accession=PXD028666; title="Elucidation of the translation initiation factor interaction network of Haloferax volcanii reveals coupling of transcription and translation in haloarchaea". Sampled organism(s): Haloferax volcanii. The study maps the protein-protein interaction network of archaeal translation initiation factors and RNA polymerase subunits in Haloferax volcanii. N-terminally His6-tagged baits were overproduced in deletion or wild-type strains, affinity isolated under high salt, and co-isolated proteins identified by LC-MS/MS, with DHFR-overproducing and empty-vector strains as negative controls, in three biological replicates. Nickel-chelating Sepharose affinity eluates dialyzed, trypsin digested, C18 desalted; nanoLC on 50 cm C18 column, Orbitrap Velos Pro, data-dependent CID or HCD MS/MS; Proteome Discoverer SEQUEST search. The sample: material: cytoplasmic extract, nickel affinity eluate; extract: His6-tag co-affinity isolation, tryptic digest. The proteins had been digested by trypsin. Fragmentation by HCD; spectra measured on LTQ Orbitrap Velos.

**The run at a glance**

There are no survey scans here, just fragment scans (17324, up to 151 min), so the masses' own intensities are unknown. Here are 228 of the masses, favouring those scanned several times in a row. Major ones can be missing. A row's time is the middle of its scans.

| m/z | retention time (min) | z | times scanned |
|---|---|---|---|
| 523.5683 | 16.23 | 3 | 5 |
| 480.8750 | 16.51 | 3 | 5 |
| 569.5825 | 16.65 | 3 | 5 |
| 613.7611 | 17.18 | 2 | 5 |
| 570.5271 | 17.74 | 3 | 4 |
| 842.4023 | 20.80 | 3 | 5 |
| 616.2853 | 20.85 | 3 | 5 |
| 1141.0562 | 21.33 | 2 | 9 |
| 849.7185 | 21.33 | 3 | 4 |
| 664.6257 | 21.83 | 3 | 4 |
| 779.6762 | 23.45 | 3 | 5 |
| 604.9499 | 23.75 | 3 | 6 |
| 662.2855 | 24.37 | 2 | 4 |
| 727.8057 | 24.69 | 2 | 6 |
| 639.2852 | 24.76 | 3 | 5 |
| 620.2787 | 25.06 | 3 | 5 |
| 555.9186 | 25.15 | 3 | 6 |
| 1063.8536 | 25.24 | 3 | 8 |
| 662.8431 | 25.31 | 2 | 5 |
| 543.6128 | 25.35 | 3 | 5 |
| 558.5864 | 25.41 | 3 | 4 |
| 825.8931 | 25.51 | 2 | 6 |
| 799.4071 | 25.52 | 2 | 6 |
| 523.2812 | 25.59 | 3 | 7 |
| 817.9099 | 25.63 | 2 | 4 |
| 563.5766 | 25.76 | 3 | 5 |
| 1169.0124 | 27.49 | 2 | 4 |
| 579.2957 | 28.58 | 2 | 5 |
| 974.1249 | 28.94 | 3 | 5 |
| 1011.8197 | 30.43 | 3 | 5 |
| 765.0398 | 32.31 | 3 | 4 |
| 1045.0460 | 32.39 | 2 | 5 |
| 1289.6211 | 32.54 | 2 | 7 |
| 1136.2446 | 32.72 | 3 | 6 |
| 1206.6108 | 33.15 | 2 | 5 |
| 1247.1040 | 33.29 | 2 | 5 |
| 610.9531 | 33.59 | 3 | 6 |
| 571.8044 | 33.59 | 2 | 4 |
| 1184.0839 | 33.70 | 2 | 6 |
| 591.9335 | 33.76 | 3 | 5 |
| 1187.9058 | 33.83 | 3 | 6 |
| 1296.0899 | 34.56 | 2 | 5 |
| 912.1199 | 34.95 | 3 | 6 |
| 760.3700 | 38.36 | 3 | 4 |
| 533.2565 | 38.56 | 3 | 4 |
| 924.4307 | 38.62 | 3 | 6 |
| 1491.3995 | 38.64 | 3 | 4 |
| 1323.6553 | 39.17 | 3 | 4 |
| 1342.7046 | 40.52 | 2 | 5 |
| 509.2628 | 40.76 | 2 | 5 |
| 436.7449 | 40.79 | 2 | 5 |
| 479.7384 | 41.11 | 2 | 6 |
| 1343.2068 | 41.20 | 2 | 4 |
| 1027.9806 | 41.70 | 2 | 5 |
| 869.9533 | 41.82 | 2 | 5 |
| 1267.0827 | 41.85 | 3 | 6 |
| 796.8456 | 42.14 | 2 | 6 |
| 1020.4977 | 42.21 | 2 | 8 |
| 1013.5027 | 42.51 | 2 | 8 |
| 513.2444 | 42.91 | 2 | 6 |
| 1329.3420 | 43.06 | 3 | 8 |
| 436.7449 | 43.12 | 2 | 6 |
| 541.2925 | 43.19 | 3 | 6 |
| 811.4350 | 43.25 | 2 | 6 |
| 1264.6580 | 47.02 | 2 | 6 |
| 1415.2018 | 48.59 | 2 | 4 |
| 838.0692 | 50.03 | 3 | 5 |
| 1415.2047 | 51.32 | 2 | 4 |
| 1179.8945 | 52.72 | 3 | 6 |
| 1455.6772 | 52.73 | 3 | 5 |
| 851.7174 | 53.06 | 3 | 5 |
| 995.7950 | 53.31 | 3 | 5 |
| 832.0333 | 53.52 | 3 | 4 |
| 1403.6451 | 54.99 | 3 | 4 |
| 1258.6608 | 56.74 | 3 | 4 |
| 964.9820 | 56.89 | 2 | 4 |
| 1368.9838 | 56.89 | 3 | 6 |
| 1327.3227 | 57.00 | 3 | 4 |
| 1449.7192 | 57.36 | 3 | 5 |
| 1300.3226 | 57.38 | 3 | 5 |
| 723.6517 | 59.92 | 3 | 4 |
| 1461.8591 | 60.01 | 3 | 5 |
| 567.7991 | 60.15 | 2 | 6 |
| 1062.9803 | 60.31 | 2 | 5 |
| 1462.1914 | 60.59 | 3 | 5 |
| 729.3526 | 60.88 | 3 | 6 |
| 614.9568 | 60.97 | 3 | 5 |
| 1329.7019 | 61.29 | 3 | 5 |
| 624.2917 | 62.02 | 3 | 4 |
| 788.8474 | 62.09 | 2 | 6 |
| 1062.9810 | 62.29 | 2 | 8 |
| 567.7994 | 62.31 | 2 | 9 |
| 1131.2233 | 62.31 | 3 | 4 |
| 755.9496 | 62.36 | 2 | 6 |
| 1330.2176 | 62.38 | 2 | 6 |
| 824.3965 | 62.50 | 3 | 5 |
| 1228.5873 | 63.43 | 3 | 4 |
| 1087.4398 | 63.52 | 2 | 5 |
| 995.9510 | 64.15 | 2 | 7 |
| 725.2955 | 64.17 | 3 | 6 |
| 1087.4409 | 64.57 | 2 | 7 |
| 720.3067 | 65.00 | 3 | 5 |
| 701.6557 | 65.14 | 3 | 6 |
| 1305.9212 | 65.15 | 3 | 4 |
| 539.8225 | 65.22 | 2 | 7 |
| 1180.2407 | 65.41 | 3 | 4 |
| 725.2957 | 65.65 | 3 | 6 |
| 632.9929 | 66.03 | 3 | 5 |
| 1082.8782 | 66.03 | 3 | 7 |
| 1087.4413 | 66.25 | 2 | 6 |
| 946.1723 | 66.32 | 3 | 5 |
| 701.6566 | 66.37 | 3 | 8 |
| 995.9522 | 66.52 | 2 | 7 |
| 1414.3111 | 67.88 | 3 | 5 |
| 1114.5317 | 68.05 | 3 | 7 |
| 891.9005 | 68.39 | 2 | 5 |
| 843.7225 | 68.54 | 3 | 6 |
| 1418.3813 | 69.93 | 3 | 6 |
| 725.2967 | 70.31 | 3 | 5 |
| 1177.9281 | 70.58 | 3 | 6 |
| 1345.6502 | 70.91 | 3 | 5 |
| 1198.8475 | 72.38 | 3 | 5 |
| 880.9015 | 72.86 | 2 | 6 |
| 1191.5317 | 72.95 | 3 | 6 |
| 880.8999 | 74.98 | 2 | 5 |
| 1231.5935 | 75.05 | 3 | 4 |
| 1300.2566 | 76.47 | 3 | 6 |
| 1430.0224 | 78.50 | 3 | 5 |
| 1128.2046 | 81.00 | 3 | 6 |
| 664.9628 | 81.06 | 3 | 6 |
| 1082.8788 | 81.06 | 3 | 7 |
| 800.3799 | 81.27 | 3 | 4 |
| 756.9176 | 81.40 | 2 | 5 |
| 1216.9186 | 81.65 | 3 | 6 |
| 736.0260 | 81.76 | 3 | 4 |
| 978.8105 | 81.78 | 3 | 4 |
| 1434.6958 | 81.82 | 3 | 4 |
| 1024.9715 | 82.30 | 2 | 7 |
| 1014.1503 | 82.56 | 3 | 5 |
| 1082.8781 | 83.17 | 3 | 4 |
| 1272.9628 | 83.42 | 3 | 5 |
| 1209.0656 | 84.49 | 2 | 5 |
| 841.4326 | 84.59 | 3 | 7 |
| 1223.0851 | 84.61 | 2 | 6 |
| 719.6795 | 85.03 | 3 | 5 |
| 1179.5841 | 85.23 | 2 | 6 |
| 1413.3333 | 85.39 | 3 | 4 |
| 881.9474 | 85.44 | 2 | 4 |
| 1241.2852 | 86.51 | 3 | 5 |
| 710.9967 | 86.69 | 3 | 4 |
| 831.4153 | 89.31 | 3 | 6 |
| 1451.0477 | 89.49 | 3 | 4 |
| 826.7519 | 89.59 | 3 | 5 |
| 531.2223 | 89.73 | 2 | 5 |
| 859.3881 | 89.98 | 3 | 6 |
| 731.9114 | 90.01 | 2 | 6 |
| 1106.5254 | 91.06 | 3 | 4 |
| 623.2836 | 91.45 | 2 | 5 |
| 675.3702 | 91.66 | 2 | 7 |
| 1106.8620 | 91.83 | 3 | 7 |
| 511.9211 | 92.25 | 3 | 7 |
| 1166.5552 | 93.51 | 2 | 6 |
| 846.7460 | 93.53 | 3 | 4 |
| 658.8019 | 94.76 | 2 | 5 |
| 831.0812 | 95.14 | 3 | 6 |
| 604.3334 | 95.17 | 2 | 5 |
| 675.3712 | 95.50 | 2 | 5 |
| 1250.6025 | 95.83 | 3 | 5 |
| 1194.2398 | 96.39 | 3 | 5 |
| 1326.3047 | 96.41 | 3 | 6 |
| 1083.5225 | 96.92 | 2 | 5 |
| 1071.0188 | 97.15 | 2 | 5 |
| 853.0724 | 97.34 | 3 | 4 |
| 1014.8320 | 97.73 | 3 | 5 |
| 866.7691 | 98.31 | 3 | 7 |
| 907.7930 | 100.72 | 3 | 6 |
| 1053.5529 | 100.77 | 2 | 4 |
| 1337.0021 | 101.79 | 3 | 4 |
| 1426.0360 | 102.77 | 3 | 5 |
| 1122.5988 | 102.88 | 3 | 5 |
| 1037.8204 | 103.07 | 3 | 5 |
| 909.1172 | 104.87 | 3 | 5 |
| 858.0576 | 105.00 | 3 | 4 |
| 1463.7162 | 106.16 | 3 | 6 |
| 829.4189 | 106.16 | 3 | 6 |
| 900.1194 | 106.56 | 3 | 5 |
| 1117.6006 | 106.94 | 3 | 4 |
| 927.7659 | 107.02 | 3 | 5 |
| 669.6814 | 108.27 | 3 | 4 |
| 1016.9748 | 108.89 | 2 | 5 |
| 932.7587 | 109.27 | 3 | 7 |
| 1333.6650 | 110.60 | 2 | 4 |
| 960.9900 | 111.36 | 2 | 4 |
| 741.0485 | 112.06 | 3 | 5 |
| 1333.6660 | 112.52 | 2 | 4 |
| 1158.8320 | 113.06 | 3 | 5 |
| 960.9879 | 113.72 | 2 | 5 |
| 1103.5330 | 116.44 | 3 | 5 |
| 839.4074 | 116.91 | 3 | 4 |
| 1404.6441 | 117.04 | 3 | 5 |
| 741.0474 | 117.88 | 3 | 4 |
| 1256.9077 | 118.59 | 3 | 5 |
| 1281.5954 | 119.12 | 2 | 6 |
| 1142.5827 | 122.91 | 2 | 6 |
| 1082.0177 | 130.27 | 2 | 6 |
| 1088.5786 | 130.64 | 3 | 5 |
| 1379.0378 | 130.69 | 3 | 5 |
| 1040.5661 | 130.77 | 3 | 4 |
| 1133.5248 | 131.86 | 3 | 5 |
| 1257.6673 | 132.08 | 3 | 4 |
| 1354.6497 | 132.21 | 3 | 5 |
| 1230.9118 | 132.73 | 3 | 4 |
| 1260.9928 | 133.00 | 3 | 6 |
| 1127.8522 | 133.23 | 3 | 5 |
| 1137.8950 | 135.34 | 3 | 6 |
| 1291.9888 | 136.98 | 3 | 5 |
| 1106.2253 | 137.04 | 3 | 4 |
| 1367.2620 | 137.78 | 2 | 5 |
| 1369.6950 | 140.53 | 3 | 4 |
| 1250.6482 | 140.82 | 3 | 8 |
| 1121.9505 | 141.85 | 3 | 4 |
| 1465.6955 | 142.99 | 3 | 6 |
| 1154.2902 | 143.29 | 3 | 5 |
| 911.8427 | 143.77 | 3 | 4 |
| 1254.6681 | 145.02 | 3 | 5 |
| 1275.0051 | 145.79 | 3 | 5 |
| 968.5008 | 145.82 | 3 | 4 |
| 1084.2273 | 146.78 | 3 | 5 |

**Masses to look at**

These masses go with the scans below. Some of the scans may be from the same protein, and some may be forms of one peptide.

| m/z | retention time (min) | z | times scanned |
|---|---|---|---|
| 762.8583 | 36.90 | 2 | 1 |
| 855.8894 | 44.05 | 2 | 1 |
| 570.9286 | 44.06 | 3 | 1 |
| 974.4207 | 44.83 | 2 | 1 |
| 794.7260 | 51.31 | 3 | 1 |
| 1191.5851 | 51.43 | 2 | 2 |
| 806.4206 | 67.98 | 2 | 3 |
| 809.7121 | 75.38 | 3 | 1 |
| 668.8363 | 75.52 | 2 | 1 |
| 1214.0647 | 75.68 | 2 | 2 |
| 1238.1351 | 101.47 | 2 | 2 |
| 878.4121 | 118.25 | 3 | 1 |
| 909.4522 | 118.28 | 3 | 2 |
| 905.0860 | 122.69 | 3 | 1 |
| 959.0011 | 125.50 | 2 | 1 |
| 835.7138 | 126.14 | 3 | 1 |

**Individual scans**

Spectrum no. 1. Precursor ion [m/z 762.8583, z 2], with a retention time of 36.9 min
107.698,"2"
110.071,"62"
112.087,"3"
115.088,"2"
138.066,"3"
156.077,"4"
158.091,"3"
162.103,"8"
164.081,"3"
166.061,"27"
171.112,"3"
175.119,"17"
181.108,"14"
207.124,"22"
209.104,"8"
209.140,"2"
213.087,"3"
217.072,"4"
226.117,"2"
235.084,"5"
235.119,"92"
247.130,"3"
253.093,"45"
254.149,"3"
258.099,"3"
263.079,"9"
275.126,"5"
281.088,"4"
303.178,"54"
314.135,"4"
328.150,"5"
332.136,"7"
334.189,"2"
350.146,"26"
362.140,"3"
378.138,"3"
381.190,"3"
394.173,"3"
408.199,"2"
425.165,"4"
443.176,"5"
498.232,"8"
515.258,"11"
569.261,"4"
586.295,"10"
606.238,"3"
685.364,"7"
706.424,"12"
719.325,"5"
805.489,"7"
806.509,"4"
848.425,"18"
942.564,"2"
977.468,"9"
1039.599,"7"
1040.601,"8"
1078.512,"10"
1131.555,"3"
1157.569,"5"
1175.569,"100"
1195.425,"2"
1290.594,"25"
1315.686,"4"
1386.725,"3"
Ions assigned: 175.119 y(1) | 303.178 y(3) | 515.258 y(5) | 586.295 y(6) | 685.364 y(7) | 848.425 y(8) | 977.468 y(9) | 1078.512 y(10) | 1175.569 y(11) | 1290.594 y(12) | 235.119 b(2) | 350.146 b(3) | 158.091 y(1)-NH3 | 498.232 y(5)-NH3 | 332.136 b(3)-H2O | 207.124 a(2) | 171.112 int(VA) | 213.087 int(DP) | 253.093 int(HD) | 314.135 int(DPT) | 328.150 int(PTE) | 443.176 int(DPTE) | 110.071 imm. H | 112.087 imm. R-NH3
Candidate peptides: {"PHDPTEYVAPDGAR": 0.99}
Source protein: Aldo/keto reductase (JK351_10530, A0A8T5CQN5)

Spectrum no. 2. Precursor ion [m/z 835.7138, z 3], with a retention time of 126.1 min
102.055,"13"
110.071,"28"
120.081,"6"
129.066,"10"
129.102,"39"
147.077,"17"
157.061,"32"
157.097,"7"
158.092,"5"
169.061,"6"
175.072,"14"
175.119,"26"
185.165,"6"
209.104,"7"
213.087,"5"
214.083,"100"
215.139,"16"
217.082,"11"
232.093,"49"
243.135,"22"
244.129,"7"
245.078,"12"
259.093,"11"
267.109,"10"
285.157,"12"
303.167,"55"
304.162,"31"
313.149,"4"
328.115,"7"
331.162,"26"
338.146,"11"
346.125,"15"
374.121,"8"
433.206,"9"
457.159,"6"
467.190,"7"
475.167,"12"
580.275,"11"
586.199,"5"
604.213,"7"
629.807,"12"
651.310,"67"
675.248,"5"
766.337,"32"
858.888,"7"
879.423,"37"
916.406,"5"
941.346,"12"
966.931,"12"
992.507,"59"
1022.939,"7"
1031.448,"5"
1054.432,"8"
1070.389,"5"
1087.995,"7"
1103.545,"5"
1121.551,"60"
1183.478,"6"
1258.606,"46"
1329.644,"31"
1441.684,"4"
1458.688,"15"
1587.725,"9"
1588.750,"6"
Ions assigned: 175.119 y(1) | 304.162 y(2) | 433.206 y(3) | 580.275 y(4) | 651.310 y(5) | 766.337 y(6) | 879.423 y(7) | 992.507 y(8) | 1121.551 y(9) | 1258.606 y(10) | 629.807 y(10)++ | 1329.644 y(11) | 1458.688 y(12) | 1587.725 y(13) | 858.888 y(14)++ | 916.406 y(15)++ | 966.931 y(16)++ | 1031.448 y(17)++ | 1087.995 y(18)++ | 175.072 b(2) | 232.093 b(3) | 331.162 b(4) | 158.092 y(1)-NH3 | 1103.545 y(9)-H2O | 1022.939 y(17)-NH3++ | 157.061 b(2)-H2O | 214.083 b(3)-H2O | 313.149 b(4)-H2O | 147.077 a(2) | 303.167 a(4) | 129.102 int(GV-CO) | 157.097 int(GV) | 209.104 int(AH) | 215.139 int(LE-CO) | 217.082 int(TD) | 243.135 int(LE) | 244.129 int(SGV) | 245.078 int(DE) | 259.093 int(EE) | 267.109 int(HE) | 328.115 int(ETD-H2O) | 338.146 int(EAH) | 346.125 int(ETD) | 374.121 int(DEE) | 467.190 int(EEAH) | 475.167 int(ETDE) | 102.055 imm. E | 110.071 imm. H | 120.081 imm. F
Candidate peptides: {"SSGVLETDEEEAHELLDAFEER": 0.99}
Source protein: Aldo/keto reductase (JK351_10530, A0A8T5CQN5)

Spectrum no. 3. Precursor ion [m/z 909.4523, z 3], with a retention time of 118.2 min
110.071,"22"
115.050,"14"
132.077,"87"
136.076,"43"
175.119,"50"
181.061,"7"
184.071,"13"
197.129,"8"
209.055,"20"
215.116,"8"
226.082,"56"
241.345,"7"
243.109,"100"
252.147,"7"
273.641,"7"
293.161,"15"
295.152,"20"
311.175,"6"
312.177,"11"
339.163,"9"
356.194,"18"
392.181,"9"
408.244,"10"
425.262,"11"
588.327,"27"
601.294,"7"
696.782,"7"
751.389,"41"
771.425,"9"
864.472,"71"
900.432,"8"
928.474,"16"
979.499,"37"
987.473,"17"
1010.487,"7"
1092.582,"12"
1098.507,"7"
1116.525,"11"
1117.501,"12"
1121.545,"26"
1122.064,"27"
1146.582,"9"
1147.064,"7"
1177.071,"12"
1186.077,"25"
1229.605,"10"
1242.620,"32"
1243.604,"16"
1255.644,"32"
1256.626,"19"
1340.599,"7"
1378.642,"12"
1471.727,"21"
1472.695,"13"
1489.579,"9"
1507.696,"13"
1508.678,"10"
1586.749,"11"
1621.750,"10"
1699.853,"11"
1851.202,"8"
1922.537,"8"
Ions assigned: 175.119 y(1) | 312.177 y(2) | 425.262 y(3) | 588.327 y(4) | 751.389 y(5) | 864.472 y(6) | 979.499 y(7) | 1092.582 y(8) | 1586.749 y(12) | 1699.853 y(13) | 928.474 y(14)++ | 1121.545 y(18)++ | 1186.077 y(19)++ | 1242.620 y(20)++ | 243.109 b(2) | 356.194 b(3) | 1255.644 b(11) | 1471.727 b(13) | 295.152 y(2)-NH3 | 1177.071 y(19)-H2O++ | 226.082 b(2)-NH3 | 339.163 b(3)-NH3 | 1010.487 b(9)-NH3 | 215.116 a(2) | 392.181 int(DYL) | 110.071 imm. H | 136.076 imm. Y
Candidate peptides: {"NQIEGTLDRLDTDYLDLYYIHR": 0.99}
Source protein: Aldo/keto reductase (JK351_10530, A0A8T5CQN5)

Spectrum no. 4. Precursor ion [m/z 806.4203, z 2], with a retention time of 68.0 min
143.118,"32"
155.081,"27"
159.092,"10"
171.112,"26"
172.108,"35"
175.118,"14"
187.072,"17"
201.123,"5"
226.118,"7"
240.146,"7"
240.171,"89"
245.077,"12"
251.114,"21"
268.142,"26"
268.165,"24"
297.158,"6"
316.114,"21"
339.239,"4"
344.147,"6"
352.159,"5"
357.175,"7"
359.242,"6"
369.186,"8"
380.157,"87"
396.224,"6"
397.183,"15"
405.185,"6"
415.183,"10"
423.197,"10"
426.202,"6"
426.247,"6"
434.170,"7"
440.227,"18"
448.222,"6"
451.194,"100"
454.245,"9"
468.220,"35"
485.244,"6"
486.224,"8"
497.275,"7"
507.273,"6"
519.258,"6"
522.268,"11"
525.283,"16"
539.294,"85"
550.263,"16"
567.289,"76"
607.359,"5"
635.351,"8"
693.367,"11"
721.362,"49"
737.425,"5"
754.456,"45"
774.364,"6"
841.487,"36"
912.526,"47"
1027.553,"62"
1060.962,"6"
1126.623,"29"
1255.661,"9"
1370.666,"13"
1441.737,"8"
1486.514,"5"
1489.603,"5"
Ions assigned: 175.118 y(1) | 359.242 y(3) | 754.456 y(7) | 841.487 y(8) | 912.526 y(9) | 1027.553 y(10) | 1126.623 y(11) | 1255.661 y(12) | 1441.737 y(14) | 721.362 y(14)++ | 171.112 b(2) | 357.175 b(4) | 486.224 b(5) | 737.425 y(7)-NH3 | 143.118 a(2) | 297.158 int(PAQ) | 316.114 int(ADE) | 344.147 int(DEV) | 396.224 int(PAQV) | 415.183 int(VADE)
Candidate peptides: {"AVADEVDASPAQVALR": 0.99}
Source protein: Aldo/keto reductase (JK351_10530, A0A8T5CQN5)

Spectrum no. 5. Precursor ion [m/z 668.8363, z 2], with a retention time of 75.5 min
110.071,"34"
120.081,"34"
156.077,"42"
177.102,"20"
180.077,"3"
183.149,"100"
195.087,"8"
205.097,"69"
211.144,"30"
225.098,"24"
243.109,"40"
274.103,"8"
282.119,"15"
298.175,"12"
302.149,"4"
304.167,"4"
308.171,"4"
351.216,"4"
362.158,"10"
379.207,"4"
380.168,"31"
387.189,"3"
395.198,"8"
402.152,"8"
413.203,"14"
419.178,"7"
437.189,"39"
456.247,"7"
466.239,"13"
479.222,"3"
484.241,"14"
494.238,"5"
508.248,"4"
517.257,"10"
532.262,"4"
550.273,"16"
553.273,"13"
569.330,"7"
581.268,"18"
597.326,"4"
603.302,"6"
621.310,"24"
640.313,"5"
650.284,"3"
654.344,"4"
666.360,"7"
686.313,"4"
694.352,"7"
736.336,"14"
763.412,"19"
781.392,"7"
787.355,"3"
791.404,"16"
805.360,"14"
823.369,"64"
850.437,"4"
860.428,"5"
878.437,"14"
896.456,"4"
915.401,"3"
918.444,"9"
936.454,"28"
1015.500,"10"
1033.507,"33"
Ions assigned: 156.077 y(1) | 243.109 y(2) | 380.168 y(3) | 437.189 y(4) | 550.273 y(5) | 621.310 y(6) | 736.336 y(7) | 823.369 y(8) | 936.454 y(9) | 1033.507 y(10) | 517.257 y(10)++ | 205.097 b(2) | 304.167 b(3) | 225.098 y(2)-H2O | 362.158 y(3)-H2O | 419.178 y(4)-H2O | 532.262 y(5)-H2O | 603.302 y(6)-H2O | 805.360 y(8)-H2O | 918.444 y(9)-H2O | 1015.500 y(10)-H2O | 508.248 y(10)-H2O++ | 177.102 a(2) | 183.149 int(PL-CO) | 195.087 int(GH) | 211.144 int(PL) | 274.103 int(SDA) | 282.119 int(GHS) | 298.175 int(PLS) | 308.171 int(LGH) | 379.207 int(ALGH) | 387.189 int(LSDA) | 413.203 int(PLSD) | 484.241 int(PLSDA) | 597.326 int(PLSDAL) | 110.071 imm. H | 120.081 imm. F
Candidate peptides: {"FGVPLSDALGHSH": 0.99}
Source protein: Uncharacterized protein (JK351_10500, A0A8T5C0N4)

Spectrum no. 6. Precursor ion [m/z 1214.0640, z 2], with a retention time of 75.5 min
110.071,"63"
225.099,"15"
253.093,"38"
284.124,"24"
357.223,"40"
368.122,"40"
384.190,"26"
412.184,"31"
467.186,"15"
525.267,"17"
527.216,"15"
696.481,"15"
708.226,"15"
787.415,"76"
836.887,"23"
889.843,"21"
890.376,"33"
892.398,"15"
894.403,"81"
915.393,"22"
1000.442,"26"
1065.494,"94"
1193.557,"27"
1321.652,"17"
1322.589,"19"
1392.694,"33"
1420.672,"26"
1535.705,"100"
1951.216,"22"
Ions assigned: 357.223 b(3) | 787.415 b(7) | 1065.494 b(9) | 1193.557 b(10) | 1420.672 b(12) | 1535.705 b(13) | 836.887 b(14)++ | 894.403 b(15)++ | 1000.442 b(17)++ | 525.267 y(6)-H2O | 1392.694 a(12) | 225.099 int(DH-CO) | 253.093 int(DH) | 284.124 int(PDA) | 412.184 int(PDAGA) | 467.186 int(VDHD) | 110.071 imm. H
Candidate peptides: {"VTRPFADYDQQVDHDPDAGALP": 0.90}
Source protein: 5'-nucleotidase SurE (surE, A0A8T5CGC0)

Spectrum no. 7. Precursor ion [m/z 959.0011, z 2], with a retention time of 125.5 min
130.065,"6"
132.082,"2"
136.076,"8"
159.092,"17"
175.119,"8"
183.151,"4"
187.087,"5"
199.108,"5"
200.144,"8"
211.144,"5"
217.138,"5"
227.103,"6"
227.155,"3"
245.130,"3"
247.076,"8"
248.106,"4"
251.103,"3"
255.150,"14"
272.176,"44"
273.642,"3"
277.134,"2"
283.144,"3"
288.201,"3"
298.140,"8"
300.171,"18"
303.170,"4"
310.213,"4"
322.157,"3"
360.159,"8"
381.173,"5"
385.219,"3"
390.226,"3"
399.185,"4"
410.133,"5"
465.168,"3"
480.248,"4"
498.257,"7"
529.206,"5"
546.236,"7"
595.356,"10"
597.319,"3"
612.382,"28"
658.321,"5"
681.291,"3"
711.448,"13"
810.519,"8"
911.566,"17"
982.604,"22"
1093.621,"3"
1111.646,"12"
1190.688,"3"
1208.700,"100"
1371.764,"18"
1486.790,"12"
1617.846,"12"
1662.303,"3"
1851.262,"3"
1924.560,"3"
Ions assigned: 175.119 y(1) | 612.382 y(6) | 711.448 y(7) | 810.519 y(8) | 911.566 y(9) | 982.604 y(10) | 1111.646 y(11) | 1208.700 y(12) | 1371.764 y(13) | 1486.790 y(14) | 300.171 b(2) | 546.236 b(4) | 385.219 y(4)-NH3 | 595.356 y(6)-NH3 | 1190.688 y(12)-H2O | 272.176 a(2) | 183.151 int(PI-CO) | 199.108 int(PE-CO) | 211.144 int(PI) | 217.138 int(LM-CO) | 227.103 int(PE) | 245.130 int(LM) | 247.076 int(MD) | 298.140 int(PEA) | 310.213 int(VPI) | 360.159 int(LMD) | 399.185 int(PEAT) | 498.257 int(PEATV) | 136.076 imm. Y | 159.092 imm. W
Candidate peptides: {"WLMDYPEATVVPIVGAR": 0.99}
Source protein: Aldo/keto reductase (JK351_10530, A0A8T5CQN5)

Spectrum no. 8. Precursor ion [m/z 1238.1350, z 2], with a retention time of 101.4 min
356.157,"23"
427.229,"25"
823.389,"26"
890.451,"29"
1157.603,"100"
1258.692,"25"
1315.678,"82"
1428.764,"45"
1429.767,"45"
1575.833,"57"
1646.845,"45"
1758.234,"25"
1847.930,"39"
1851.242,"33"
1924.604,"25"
Ions assigned: 890.451 y(8) | 1157.603 y(11) | 1315.678 y(13) | 1428.764 y(14) | 1575.833 y(15) | 1429.767 y(14) isotope
Candidate peptides: {"SGTVGAGVEAAFLGTPAVAVSSYHAR": 0.60}
Source protein: 5'-nucleotidase SurE (surE, A0A8T5CGC0), if the peptide is right

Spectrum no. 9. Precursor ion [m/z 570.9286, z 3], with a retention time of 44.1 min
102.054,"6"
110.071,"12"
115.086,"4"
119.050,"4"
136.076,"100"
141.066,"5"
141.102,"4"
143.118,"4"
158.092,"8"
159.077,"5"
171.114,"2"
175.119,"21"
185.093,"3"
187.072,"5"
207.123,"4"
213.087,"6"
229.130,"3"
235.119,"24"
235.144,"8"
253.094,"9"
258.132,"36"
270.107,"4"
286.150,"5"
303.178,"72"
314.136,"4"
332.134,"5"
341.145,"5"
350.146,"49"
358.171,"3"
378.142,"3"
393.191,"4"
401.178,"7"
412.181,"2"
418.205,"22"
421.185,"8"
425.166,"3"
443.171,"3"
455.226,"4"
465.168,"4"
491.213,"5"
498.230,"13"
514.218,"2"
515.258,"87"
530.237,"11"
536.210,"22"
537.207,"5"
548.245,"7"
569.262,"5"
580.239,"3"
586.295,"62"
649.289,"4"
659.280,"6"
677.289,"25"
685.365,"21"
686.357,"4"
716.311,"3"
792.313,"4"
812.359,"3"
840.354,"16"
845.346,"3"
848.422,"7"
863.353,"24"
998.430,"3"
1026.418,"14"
Against scan 1, the neutral mass is about 186.06 Da heavier. Shared peaks include that scan's y(1), y(3), y(5), y(6), y(7) and y(8). Shifted by that mass: scan 1's b(2) to 421.185 (b(4) here), b(3) to 536.210 (b(5) here).
Ions assigned: 175.119 y(1) | 303.178 y(3) | 418.205 y(4) | 515.258 y(5) | 258.132 y(5)++ | 586.295 y(6) | 685.365 y(7) | 848.422 y(8) | 187.072 b(2) | 421.185 b(4) | 536.210 b(5) | 863.353 b(8) | 1026.418 b(9) | 158.092 y(1)-NH3 | 229.130 y(2)-NH3 | 286.150 y(3)-NH3 | 401.178 y(4)-NH3 | 498.230 y(5)-NH3 | 845.346 b(8)-H2O | 159.077 a(2) | 393.191 a(4) | 143.118 int(VA-CO) | 171.114 int(VA) | 185.093 int(DP-CO) | 207.123 int(PH-CO) | 213.087 int(DP) | 235.119 int(PH) | 253.094 int(HD) | 270.107 int(PDG) | 314.136 int(DPT) | 341.145 int(APDG) | 350.146 int(DPH) | 491.213 int(PTEY) | 548.245 int(PHDPT) | 677.289 int(PHDPTE) | 102.054 imm. E | 110.071 imm. H | 136.076 imm. Y
Candidate peptides: {"ADPHDPTEYVAPDGAR": 0.99}
Source protein: Aldo/keto reductase (JK351_10530, A0A8T5CQN5)

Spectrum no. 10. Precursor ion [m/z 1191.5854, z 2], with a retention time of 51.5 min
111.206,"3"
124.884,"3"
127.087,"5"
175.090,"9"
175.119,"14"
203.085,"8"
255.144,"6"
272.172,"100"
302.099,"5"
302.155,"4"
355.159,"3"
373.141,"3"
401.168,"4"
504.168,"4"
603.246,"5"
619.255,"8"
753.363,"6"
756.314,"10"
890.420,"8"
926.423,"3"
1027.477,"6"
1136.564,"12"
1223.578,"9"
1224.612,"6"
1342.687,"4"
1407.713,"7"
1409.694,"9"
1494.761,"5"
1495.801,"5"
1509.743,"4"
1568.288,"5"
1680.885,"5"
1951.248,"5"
Ions assigned: 175.119 y(1) | 272.172 y(2) | 753.363 y(7) | 890.420 y(8) | 1027.477 y(9) | 1407.713 y(13) | 1494.761 y(14) | 1680.885 y(16) | 203.085 b(2) | 302.155 b(3) | 603.246 b(6) | 255.144 y(2)-NH3 | 175.090 a(2) | 302.099 int(DGE) | 401.168 int(VDGE)
Candidate peptides: {"AMVDGEVSVSPLAVHHGHATDPR": 0.99}
Source protein: 5'-nucleotidase SurE (surE, A0A8T5CGC0)

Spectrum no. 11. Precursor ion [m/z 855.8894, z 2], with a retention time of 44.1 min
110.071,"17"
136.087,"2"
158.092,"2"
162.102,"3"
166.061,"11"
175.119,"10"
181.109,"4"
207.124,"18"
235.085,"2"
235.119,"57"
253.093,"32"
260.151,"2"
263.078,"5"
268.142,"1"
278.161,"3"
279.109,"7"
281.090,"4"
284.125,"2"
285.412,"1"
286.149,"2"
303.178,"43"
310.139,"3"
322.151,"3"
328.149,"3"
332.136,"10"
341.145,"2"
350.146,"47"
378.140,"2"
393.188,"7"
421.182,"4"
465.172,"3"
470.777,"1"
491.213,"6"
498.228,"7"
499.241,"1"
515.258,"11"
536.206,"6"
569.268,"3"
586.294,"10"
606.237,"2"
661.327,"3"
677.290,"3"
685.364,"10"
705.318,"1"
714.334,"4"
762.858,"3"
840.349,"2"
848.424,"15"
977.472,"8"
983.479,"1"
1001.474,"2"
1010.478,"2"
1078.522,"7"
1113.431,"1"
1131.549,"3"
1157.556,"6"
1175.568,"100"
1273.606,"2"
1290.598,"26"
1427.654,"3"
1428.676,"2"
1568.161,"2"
Same neutral mass as scan 9, in a different charge state and at about the same time. The peaks in common include that scan's b(4), b(5), y(1), y(3), y(5), y(6), y(7) and y(8).
Ions assigned: 175.119 y(1) | 303.178 y(3) | 515.258 y(5) | 586.294 y(6) | 685.364 y(7) | 848.424 y(8) | 977.472 y(9) | 1078.522 y(10) | 1175.568 y(11) | 1290.598 y(12) | 1427.654 y(13) | 714.334 y(13)++ | 762.858 y(14)++ | 284.125 b(3) | 421.182 b(4) | 536.206 b(5) | 158.092 y(1)-NH3 | 286.149 y(3)-NH3 | 498.228 y(5)-NH3 | 569.268 y(6)-NH3 | 1157.556 y(11)-H2O | 705.318 y(13)-H2O++ | 393.188 a(4) | 207.124 int(PH-CO) | 235.119 int(PH) | 253.093 int(HD) | 310.139 int(PTE-H2O) | 328.149 int(PTE) | 341.145 int(APDG) | 350.146 int(DPH) | 465.172 int(DPHD) | 491.213 int(PTEY) | 677.290 int(PHDPTE) | 110.071 imm. H
Candidate peptides: {"ADPHDPTEYVAPDGAR": 0.99}
Source protein: Aldo/keto reductase (JK351_10530, A0A8T5CQN5)

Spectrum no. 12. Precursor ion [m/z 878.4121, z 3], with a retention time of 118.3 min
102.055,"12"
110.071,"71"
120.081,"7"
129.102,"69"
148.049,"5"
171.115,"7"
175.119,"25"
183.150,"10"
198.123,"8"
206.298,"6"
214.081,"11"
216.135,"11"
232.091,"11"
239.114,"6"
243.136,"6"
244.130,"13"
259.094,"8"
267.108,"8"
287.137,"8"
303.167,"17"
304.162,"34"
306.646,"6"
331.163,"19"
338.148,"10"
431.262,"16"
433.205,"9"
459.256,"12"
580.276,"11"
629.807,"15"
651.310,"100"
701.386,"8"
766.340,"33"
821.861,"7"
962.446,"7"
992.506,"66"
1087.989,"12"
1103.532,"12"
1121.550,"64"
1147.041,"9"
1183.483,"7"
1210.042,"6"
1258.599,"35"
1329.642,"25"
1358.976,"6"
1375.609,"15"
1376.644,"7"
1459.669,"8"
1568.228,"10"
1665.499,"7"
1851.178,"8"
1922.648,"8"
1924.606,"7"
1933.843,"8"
Relative to scan 2, this peptide measures about 128.09 Da heavier. Shared peaks include scan 2's y(5), y(6), y(8), y(9), y(10), y(10)++, y(11) and y(18)++. Shifted by that mass: that scan's b(2) to 303.167 (b(3) here), b(4) to 459.256 (b(5) here).
Ions assigned: 175.119 y(1) | 304.162 y(2) | 433.205 y(3) | 580.276 y(4) | 651.310 y(5) | 766.340 y(6) | 992.506 y(8) | 1121.550 y(9) | 1258.599 y(10) | 629.807 y(10)++ | 1329.642 y(11) | 1087.989 y(18)++ | 216.135 b(2) | 303.167 b(3) | 459.256 b(5) | 701.386 b(7) | 1375.609 b(13) | 287.137 y(2)-NH3 | 1103.532 y(9)-H2O | 198.123 b(2)-H2O | 431.262 a(5) | 214.081 int(SSG-H2O) | 232.091 int(SSG) | 239.114 int(HE-CO) | 243.136 int(LE) | 244.130 int(SGV) | 259.094 int(EE) | 267.108 int(HE) | 331.163 int(SSGV) | 338.148 int(EAH) | 102.055 imm. E | 110.071 imm. H | 120.081 imm. F
Candidate peptides: {"KSSGVLETDEEEAHELLDAFEER": 0.99}
Source protein: Aldo/keto reductase (JK351_10530, A0A8T5CQN5)

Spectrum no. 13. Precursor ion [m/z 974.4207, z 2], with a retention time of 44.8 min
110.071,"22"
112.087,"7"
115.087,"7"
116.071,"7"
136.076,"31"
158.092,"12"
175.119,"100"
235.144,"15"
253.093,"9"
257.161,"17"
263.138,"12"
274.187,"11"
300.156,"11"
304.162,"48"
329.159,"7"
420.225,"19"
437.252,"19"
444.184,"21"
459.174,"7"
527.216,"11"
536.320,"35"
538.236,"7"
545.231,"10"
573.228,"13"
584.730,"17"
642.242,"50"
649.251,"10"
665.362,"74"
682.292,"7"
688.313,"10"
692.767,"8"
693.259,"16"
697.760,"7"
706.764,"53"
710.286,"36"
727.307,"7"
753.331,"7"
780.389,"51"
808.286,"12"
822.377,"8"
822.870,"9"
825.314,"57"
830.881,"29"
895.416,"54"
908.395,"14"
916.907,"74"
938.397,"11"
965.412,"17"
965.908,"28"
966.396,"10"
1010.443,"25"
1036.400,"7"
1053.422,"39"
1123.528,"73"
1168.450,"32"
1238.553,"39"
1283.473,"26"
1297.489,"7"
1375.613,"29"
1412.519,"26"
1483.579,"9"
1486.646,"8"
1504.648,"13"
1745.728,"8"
Ions assigned: 175.119 y(1) | 274.187 y(2) | 437.252 y(3) | 536.320 y(4) | 665.362 y(5) | 780.389 y(6) | 895.416 y(7) | 1010.443 y(8) | 1123.528 y(9) | 1238.553 y(10) | 1375.613 y(11) | 688.313 y(11)++ | 1504.648 y(12) | 830.881 y(13)++ | 916.907 y(15)++ | 444.184 b(4) | 573.228 b(5) | 710.286 b(6) | 825.314 b(7) | 938.397 b(8) | 1053.422 b(9) | 527.216 b(9)++ | 1168.450 b(10) | 584.730 b(10)++ | 1283.473 b(11) | 642.242 b(11)++ | 1412.519 b(12) | 706.764 b(12)++ | 158.092 y(1)-NH3 | 257.161 y(2)-NH3 | 420.225 y(3)-NH3 | 1486.646 y(12)-H2O | 822.377 y(13)-NH3++ | 908.395 y(15)-NH3++ | 693.259 b(6)-NH3 | 808.286 b(7)-NH3 | 1036.400 b(9)-NH3 | 697.760 b(12)-H2O++ | 545.231 a(5) | 682.292 a(6) | 965.412 precursor-H2O++ | 965.908 precursor-NH3++ | 235.144 int(VY-CO) | 253.093 int(HD) | 263.138 int(VY) | 329.159 int(GDR) | 459.174 int(DLDD) | 538.236 int(DREH) | 110.071 imm. H | 112.087 imm. R-NH3 | 136.076 imm. Y
Candidate peptides: {"DGDREHDLDDDEVYVR": 0.99}
Source protein: 5'-nucleotidase SurE (surE, A0A8T5CGC0)

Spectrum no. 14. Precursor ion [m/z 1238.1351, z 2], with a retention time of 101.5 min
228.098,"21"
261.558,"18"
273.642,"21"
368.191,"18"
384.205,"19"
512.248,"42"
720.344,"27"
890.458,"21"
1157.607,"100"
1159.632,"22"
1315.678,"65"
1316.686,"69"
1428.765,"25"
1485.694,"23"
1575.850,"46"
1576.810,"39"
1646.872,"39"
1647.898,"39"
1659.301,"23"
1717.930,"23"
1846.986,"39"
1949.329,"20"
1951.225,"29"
Ions assigned: 720.344 y(6) | 890.458 y(8) | 1157.607 y(11) | 1315.678 y(13) | 1428.765 y(14) | 1575.850 y(15) | 1646.872 y(16) | 1717.930 y(17) | 228.098 b(3)-H2O | 512.248 b(7)-H2O | 1316.686 y(13) isotope
Candidate peptides: {"SGTVGAGVEAAFLGTPAVAVSSYHAR": 0.90}
Source protein: 5'-nucleotidase SurE (surE, A0A8T5CGC0)

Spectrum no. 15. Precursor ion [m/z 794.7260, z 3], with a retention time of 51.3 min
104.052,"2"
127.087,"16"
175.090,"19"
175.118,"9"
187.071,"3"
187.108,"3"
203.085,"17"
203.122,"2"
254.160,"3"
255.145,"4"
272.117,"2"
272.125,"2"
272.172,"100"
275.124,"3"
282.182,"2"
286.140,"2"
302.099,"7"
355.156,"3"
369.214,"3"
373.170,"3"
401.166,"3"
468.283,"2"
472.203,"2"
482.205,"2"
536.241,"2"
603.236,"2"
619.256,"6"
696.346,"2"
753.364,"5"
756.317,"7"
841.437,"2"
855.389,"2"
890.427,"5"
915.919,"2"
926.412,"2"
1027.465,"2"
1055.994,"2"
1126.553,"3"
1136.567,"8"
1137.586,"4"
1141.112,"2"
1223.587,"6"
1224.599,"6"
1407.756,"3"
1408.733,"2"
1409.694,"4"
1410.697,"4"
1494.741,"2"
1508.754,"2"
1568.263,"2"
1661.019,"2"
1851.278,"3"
Same neutral mass as scan 10, in a different charge state and at about the same time. Recurring here: scan 10's b(2), b(6), y(1), y(2), y(7), y(8), y(9) and y(14).
Ions assigned: 175.118 y(1) | 272.172 y(2) | 696.346 y(6) | 753.364 y(7) | 890.427 y(8) | 1027.465 y(9) | 1126.553 y(10) | 1494.741 y(14) | 203.085 b(2) | 603.236 b(6) | 1055.994 b(21)++ | 254.160 y(2)-H2O | 255.145 y(2)-NH3 | 175.090 a(2) | 187.071 int(GE) | 187.108 int(VS) | 272.125 int(VDG) | 275.124 int(HH) | 282.182 int(PLA) | 286.140 int(GEV) | 302.099 int(DGE) | 369.214 int(SPLA) | 373.170 int(GEVS) | 401.166 int(VDGE) | 104.052 imm. M
Candidate peptides: {"AMVDGEVSVSPLAVHHGHATDPR": 0.90}
Source protein: 5'-nucleotidase SurE (surE, A0A8T5CGC0)

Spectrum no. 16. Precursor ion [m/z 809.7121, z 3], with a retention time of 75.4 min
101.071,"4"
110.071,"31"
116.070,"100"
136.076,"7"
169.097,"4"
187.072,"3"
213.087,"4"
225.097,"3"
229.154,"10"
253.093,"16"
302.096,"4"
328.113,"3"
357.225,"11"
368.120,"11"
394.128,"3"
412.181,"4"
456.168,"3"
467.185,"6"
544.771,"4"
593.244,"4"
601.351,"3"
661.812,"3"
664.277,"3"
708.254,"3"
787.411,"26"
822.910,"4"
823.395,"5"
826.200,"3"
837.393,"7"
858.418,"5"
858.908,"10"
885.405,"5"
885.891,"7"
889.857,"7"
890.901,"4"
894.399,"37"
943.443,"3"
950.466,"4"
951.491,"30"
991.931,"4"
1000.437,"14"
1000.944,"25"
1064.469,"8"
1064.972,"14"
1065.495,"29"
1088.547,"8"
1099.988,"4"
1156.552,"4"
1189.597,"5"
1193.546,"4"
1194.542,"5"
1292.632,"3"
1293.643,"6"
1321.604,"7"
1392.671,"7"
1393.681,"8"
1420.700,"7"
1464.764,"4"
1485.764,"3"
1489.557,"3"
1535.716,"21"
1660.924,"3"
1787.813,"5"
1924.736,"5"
The same neutral mass as scan 6, at another charge and at about the same time. Shared peaks include that scan's b(3), b(7), b(9), b(10), b(12), b(13), b(15)++ and b(17)++.
Ions assigned: 116.070 y(1) | 229.154 y(2) | 357.225 b(3) | 601.351 b(5) | 787.411 b(7) | 950.466 b(8) | 1065.495 b(9) | 1193.546 b(10) | 1321.604 b(11) | 1420.700 b(12) | 1535.716 b(13) | 1787.813 b(15) | 894.399 b(15)++ | 1000.437 b(17)++ | 1064.469 b(19)++ | 1099.988 b(20)++ | 1156.552 b(21)++ | 885.405 b(15)-H2O++ | 885.891 b(15)-NH3++ | 991.931 b(17)-NH3++ | 187.072 int(AD) | 213.087 int(DP) | 225.097 int(DH-CO) | 253.093 int(DH) | 328.113 int(DPD) | 368.120 int(DHD) | 412.181 int(PDAGA) | 467.185 int(VDHD) | 101.071 imm. Q | 110.071 imm. H | 136.076 imm. Y | 1000.944 b(17)++ isotope | 1064.972 b(19)++ isotope | 1194.542 b(10) isotope
Candidate peptides: {"VTRPFADYDQQVDHDPDAGALP": 0.99}
Source protein: 5'-nucleotidase SurE (surE, A0A8T5CGC0)

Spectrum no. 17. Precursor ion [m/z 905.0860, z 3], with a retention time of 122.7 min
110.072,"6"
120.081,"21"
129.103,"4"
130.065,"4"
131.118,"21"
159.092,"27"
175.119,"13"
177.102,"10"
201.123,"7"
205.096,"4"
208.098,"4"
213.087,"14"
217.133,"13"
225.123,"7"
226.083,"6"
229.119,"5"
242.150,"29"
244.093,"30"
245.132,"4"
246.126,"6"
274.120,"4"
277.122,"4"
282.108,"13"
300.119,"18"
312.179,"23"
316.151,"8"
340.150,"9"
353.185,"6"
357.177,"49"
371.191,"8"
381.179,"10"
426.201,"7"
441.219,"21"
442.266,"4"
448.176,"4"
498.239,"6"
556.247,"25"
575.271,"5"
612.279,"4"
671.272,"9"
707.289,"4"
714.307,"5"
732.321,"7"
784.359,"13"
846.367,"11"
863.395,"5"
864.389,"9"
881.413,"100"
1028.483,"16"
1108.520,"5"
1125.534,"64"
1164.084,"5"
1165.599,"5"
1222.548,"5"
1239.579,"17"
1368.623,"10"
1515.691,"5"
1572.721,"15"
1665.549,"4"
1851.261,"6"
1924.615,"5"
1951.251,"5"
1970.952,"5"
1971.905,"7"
Ions assigned: 175.119 y(1) | 312.179 y(2) | 441.219 y(3) | 556.247 y(4) | 671.272 y(5) | 784.359 y(6) | 881.413 y(7) | 1028.483 y(8) | 1125.534 y(9) | 1239.579 y(10) | 1368.623 y(11) | 1515.691 y(12) | 1572.721 y(13) | 242.150 b(2) | 357.177 b(3) | 863.395 y(7)-H2O | 864.389 y(7)-NH3 | 1108.520 y(9)-NH3 | 1222.548 y(10)-NH3 | 225.123 b(2)-NH3 | 340.150 b(3)-NH3 | 177.102 int(GF-CO) | 201.123 int(IS) | 205.096 int(GF) | 213.087 int(PD) | 229.119 int(DI) | 244.093 int(QD) | 246.126 int(SW-CO) | 274.120 int(SW) | 282.108 int(PDS-H2O) | 300.119 int(PDS) | 316.151 int(DIS) | 110.072 imm. H | 120.081 imm. F | 159.092 imm. W
Candidate peptides: {"LQDISWPDSVGFENPFPLDDEHR": 0.99}
Source protein: 5'-nucleotidase SurE (surE, A0A8T5CGC0)

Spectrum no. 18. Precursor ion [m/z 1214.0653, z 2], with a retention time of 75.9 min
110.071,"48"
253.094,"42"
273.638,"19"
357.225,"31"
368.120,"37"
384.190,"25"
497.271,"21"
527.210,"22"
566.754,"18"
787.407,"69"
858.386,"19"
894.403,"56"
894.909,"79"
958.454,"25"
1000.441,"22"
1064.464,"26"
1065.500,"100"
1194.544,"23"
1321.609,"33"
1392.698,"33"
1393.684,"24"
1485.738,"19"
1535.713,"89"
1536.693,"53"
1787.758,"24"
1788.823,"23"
Same neutral mass as scan 16, in a different charge state. Shared peaks include scan 16's b(3), b(7), b(9), b(11), b(13), b(15)++, b(17)++ and b(19)++.
Ions assigned: 357.225 b(3) | 787.407 b(7) | 1065.500 b(9) | 1321.609 b(11) | 1535.713 b(13) | 894.403 b(15)++ | 1000.441 b(17)++ | 1064.464 b(19)++ | 253.094 int(DH) | 368.120 int(DHD) | 110.071 imm. H | 894.909 b(15)++ isotope
Candidate peptides: {"VTRPFADYDQQVDHDPDAGALP": 0.90}
Source protein: 5'-nucleotidase SurE (surE, A0A8T5CGC0)

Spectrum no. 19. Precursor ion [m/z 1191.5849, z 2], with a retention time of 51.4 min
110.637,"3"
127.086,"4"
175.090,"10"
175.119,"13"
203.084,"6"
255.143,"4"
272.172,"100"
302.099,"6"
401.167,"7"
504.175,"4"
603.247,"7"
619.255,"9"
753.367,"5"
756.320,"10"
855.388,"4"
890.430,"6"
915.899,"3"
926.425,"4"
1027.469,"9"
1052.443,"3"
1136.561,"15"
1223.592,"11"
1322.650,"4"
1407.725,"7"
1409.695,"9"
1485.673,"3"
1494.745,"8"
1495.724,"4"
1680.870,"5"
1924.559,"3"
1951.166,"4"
The same neutral mass as scan 15, at another charge and at about the same time. Recurring here: that scan's b(2), b(6), y(1), y(2), y(7), y(8), y(9) and y(14).
Ions assigned: 175.119 y(1) | 272.172 y(2) | 753.367 y(7) | 890.430 y(8) | 1027.469 y(9) | 1407.725 y(13) | 1494.745 y(14) | 1680.870 y(16) | 203.084 b(2) | 603.247 b(6) | 255.143 y(2)-NH3 | 175.090 a(2) | 302.099 int(DGE) | 401.167 int(VDGE)
Candidate peptides: {"AMVDGEVSVSPLAVHHGHATDPR": 0.90}
Source protein: 5'-nucleotidase SurE (surE, A0A8T5CGC0)

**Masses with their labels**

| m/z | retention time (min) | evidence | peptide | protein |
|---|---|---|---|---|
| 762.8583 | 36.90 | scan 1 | PHDPTEYVAPDGAR | Aldo/keto reductase (A0A8T5CQN5) |
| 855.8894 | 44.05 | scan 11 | ADPHDPTEYVAPDGAR | Aldo/keto reductase (A0A8T5CQN5) |
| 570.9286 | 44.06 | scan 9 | ADPHDPTEYVAPDGAR | Aldo/keto reductase (A0A8T5CQN5) |
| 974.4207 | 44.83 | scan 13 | DGDREHDLDDDEVYVR | surE |
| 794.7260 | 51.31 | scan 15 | AMVDGEVSVSPLAVHHGHATDPR | surE |
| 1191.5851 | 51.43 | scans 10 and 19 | AMVDGEVSVSPLAVHHGHATDPR | surE |
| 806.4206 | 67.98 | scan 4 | AVADEVDASPAQVALR | Aldo/keto reductase (A0A8T5CQN5) |
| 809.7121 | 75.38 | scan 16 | VTRPFADYDQQVDHDPDAGALP | surE |
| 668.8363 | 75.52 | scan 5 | FGVPLSDALGHSH | Uncharacterized protein (A0A8T5C0N4) |
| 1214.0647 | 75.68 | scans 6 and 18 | VTRPFADYDQQVDHDPDAGALP | surE |
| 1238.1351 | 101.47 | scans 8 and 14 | SGTVGAGVEAAFLGTPAVAVSSYHAR | surE |
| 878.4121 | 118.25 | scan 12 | KSSGVLETDEEEAHELLDAFEER | Aldo/keto reductase (A0A8T5CQN5) |
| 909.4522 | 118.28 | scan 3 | NQIEGTLDRLDTDYLDLYYIHR | Aldo/keto reductase (A0A8T5CQN5) |
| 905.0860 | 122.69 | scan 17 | LQDISWPDSVGFENPFPLDDEHR | surE |
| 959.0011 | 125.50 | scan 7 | WLMDYPEATVVPIVGAR | Aldo/keto reductase (A0A8T5CQN5) |
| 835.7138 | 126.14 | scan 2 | SSGVLETDEEEAHELLDAFEER | Aldo/keto reductase (A0A8T5CQN5) |

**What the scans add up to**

- Scans 1, 2, 3, 4, 7, 9, 11 and 12: 7 peptides of Aldo/keto reductase (JK351_10530, A0A8T5CQN5). These scans cover residues 28-50, 111-132, 230-245 and 270-302 of its 340 residues.
- Scans 6, 10, 13, 14, 15, 16, 17, 18 and 19: 5 peptides of 5'-nucleotidase SurE (surE, A0A8T5CGC0). These scans cover residues 111-136, 189-249 and 260-282 of its 295 residues. Scan 8 may belong here too.